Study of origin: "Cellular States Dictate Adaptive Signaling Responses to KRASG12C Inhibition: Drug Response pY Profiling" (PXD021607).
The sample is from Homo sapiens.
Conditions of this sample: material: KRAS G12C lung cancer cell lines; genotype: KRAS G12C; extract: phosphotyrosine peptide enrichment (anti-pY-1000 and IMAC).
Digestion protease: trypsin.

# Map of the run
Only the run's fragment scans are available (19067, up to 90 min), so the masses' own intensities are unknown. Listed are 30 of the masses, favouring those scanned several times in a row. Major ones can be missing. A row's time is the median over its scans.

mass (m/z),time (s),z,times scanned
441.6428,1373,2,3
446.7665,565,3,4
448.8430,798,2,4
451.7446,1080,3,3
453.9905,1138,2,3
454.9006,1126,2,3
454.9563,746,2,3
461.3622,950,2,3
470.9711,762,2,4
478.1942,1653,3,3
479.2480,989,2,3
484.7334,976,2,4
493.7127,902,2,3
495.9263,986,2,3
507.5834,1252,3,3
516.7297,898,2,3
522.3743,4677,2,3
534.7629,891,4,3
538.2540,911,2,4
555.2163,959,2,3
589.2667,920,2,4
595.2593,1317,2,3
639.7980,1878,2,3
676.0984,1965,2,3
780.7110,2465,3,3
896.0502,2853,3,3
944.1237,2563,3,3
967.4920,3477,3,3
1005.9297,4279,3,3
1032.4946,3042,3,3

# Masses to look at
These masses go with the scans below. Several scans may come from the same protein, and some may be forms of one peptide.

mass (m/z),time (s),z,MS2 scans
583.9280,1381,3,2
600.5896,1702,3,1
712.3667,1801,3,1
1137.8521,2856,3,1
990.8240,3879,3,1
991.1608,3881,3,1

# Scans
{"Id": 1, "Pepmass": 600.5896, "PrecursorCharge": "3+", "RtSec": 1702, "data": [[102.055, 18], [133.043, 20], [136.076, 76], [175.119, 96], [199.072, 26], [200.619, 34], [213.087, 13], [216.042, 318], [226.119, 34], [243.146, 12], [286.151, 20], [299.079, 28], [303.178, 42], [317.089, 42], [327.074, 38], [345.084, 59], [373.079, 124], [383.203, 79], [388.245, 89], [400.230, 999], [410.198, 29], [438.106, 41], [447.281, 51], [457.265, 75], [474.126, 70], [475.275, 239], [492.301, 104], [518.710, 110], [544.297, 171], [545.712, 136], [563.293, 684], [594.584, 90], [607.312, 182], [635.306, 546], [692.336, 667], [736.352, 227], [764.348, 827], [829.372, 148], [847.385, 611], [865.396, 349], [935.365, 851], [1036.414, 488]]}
Peak annotations: 102.055 (imm. E), 133.043 (imm. C(cam)), 136.076 (imm. Y), 175.119 (y1), 200.619 (y3^2), 216.042 (imm. Y(ph)), 226.119 (int PQ), 286.151 (y2-NH3), 303.178 (y2), 317.089 (int TY(+79.97)-CO), 327.074 (int TY(+79.97)-H2O), 345.084 (int TY(+79.97)), 373.079 (int Y(+79.97)E), 383.203 (y3-NH3), 400.230 (y3), 447.281 (a3), 457.265 (b3-H2O), 474.126 (int ETY(+79.97)), 475.275 (b3), 518.710 (y7^2), 563.293 (y4), 594.584 (parent-H2O^3), 607.312 (a4), 635.306 (b4), 692.336 (y5), 736.352 (a5), 764.348 (b5), 847.385 (b6-H2O), 865.396 (b6), 935.365 (y6), 1036.414 (y7)
Best match: (+229.16)-ASSC(+57.02)ETY(+79.97)EYPQR
Estimated probability: 99%
From: GRB2-associated-binding protein 2 (GAB2, Q9UQC2)

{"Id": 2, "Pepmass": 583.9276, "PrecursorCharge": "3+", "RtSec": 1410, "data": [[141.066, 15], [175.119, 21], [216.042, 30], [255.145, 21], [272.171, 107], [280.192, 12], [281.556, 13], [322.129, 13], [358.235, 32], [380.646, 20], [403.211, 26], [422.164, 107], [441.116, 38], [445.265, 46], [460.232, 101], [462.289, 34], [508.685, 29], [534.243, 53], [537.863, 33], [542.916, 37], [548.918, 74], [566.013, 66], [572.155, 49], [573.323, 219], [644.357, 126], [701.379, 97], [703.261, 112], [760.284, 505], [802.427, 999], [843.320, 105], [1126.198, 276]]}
Peak annotations: none
Best match: no peptide assigned

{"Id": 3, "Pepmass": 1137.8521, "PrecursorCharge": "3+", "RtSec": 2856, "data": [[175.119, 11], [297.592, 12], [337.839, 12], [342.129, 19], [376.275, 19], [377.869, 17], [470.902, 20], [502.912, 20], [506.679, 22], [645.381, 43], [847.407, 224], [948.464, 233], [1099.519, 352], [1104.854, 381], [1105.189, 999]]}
Peak annotations: 175.119 (y1), 645.381 (b5), 847.407 (y7), 948.464 (y13^2), 1104.854 (parent-H3PO4^3), 1105.189 (parent-H3PO4^3+i)
Best match: (+229.16)-GSLTGS(+79.97)ETDNEDVYTFK(+229.16)T(+79.97)PSNTLC(+57.02)R as its M+1 isotope
Estimated probability: 10%
Other possibilities: (+229.16)-GSLTGS(+79.97)ETDNEDVY(+79.97)TFK(+229.16)TPSNTLC(+57.02)R as its M+1 isotope 10%; (+229.16)-GSLTGSET(+79.97)DNEDVY(+79.97)TFK(+229.16)TPSNTLC(+57.02)R as its M+1 isotope 10%; (+229.16)-GSLTGSET(+79.97)DNEDVYTFK(+229.16)T(+79.97)PSNTLC(+57.02)R as its M+1 isotope 5%; another sequence or form 65%
The fragments leave the site open.
From: GRB2-associated-binding protein 2 (GAB2, Q9UQC2), if the peptide is right

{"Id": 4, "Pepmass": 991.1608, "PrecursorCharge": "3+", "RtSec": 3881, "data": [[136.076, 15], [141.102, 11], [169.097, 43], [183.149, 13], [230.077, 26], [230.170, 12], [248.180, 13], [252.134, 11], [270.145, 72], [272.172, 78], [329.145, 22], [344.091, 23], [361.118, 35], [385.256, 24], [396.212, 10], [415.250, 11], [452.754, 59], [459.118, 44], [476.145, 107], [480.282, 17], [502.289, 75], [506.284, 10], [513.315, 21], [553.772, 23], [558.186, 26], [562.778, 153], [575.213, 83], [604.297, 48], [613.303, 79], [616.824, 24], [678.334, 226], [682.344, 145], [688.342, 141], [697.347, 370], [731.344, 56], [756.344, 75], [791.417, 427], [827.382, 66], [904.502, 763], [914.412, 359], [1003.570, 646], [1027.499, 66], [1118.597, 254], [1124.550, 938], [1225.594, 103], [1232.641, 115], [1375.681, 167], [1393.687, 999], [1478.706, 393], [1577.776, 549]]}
Peak annotations: 136.076 (imm. Y), 141.102 (int PA-CO), 169.097 (int PA), 230.077 (int DN), 230.170 (intact tag), 252.134 (int PAT-H2O), 270.145 (int PAT), 272.172 (y2), 329.145 (int VDN), 361.118 (int DNM), 385.256 (y3), 476.145 (int DNMD), 480.282 (int PATPL), 506.284 (b2), 513.315 (y4), 553.772 (y9-H2O^2), 562.778 (y9^2), 604.297 (y10-H2O^2), 613.303 (y10^2), 678.334 (b4), 688.342 (y12-H2O^2), 697.347 (y12^2), 756.344 (y5), 791.417 (b5), 827.382 (y6), 904.502 (b6), 914.412 (y7), 1003.570 (b7), 1027.499 (y8), 1118.597 (b8), 1124.550 (y9), 1225.594 (y10), 1232.641 (b9), 1375.681 (y12-H2O), 1393.687 (y12), 1478.706 (b11), 1577.776 (b12)
Best match: (+229.16)-EFGDLLVDNMDVPATPLSAY(+79.97)QIPR as its M+1 isotope
Estimated probability: 99%
From: GRB2-associated-binding protein 2 (GAB2, Q9UQC2)

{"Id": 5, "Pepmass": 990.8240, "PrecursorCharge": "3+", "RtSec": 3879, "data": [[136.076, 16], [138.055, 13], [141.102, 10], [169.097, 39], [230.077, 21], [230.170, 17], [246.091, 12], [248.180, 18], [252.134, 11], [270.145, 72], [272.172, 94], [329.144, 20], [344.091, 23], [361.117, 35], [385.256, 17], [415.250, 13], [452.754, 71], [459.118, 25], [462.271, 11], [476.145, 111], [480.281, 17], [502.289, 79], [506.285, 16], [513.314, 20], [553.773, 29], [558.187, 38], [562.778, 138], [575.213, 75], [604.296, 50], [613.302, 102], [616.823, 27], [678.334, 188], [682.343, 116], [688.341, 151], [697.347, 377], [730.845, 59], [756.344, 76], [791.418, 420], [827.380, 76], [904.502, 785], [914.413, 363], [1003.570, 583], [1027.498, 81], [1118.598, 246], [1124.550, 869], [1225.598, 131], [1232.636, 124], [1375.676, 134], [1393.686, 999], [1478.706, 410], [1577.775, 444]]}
Peak annotations: 136.076 (imm. Y), 141.102 (int PA-CO), 169.097 (int PA), 230.077 (int DN), 230.170 (intact tag), 246.091 (int NM), 252.134 (int PAT-H2O), 270.145 (int PAT), 272.172 (y2), 329.144 (int VDN), 361.117 (int DNM), 385.256 (y3), 476.145 (int DNMD), 480.281 (int PATPL), 506.285 (b2), 513.314 (y4), 553.773 (y9-H2O^2), 562.778 (y9^2), 604.296 (y10-H2O^2), 613.302 (y10^2), 678.334 (b4), 688.341 (y12-H2O^2), 697.347 (y12^2), 756.344 (y5), 791.418 (b5), 827.380 (y6), 904.502 (b6), 914.413 (y7), 1003.570 (b7), 1027.498 (y8), 1118.598 (b8), 1124.550 (y9), 1225.598 (y10), 1232.636 (b9), 1375.676 (y12-H2O), 1393.686 (y12), 1478.706 (b11), 1577.775 (b12)
Best match: (+229.16)-EFGDLLVDNMDVPATPLSAY(+79.97)QIPR
Estimated probability: 99%
From: GRB2-associated-binding protein 2 (GAB2, Q9UQC2)

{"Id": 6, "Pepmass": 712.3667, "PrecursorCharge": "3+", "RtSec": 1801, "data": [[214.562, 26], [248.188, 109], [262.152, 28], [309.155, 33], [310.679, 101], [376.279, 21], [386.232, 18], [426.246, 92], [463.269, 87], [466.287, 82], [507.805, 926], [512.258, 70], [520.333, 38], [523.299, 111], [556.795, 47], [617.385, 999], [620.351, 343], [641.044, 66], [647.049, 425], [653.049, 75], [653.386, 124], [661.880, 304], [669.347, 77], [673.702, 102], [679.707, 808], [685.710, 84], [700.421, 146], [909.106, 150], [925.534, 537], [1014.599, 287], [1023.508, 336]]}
Peak annotations: 376.279 (y1), 386.232 (y6-H3PO4^2), 463.269 (y8-H3PO4^2), 466.287 (b5^2), 507.805 (b6-H3PO4^2), 512.258 (y8^2), 520.333 (y3), 556.795 (b6^2), 617.385 (y4), 669.347 (b9^2), 679.707 (parent-H3PO4^3), 700.421 (y5-H3PO4), 925.534 (y8-H3PO4), 1014.599 (b6-H3PO4), 1023.508 (y8)
Best match: (+229.16)-AK(+229.16)GSET(+79.97)PGAT(+79.97)PGSK(+229.16)
Estimated probability: 95%
Other possibilities: (+229.16)-AK(+229.16)GS(+79.97)ETPGAT(+79.97)PGSK(+229.16) 5%
The fragments leave the site open.
From: Splicing factor 3B subunit 1 (SF3B1, O75533)

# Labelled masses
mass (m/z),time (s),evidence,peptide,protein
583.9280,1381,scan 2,no label,-
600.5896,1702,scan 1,(+229.16)-ASSC(+57.02)ETY(+79.97)EYPQR,GAB2
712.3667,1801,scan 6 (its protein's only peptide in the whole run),(+229.16)-AK(+229.16)GSET(+79.97)PGAT(+79.97)PGSK(+229.16) (site uncertain),SF3B1 (rests on one peptide)
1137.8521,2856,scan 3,(+229.16)-GSLTGS(+79.97)ETDNEDVYTFK(+229.16)T(+79.97)PSNTLC(+57.02)R as its M+1 isotope (only a guess),"GAB2, if the peptide is right"
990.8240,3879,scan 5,(+229.16)-EFGDLLVDNMDVPATPLSAY(+79.97)QIPR,GAB2
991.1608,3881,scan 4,(+229.16)-EFGDLLVDNMDVPATPLSAY(+79.97)QIPR as its M+1 isotope,GAB2

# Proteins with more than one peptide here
- Scans 1, 4 and 5: 2 peptides of GRB2-associated-binding protein 2 (GAB2, Q9UQC2). These scans cover residues 305-328 and 403-414 of its 676 residues. Scan 3 may belong here too.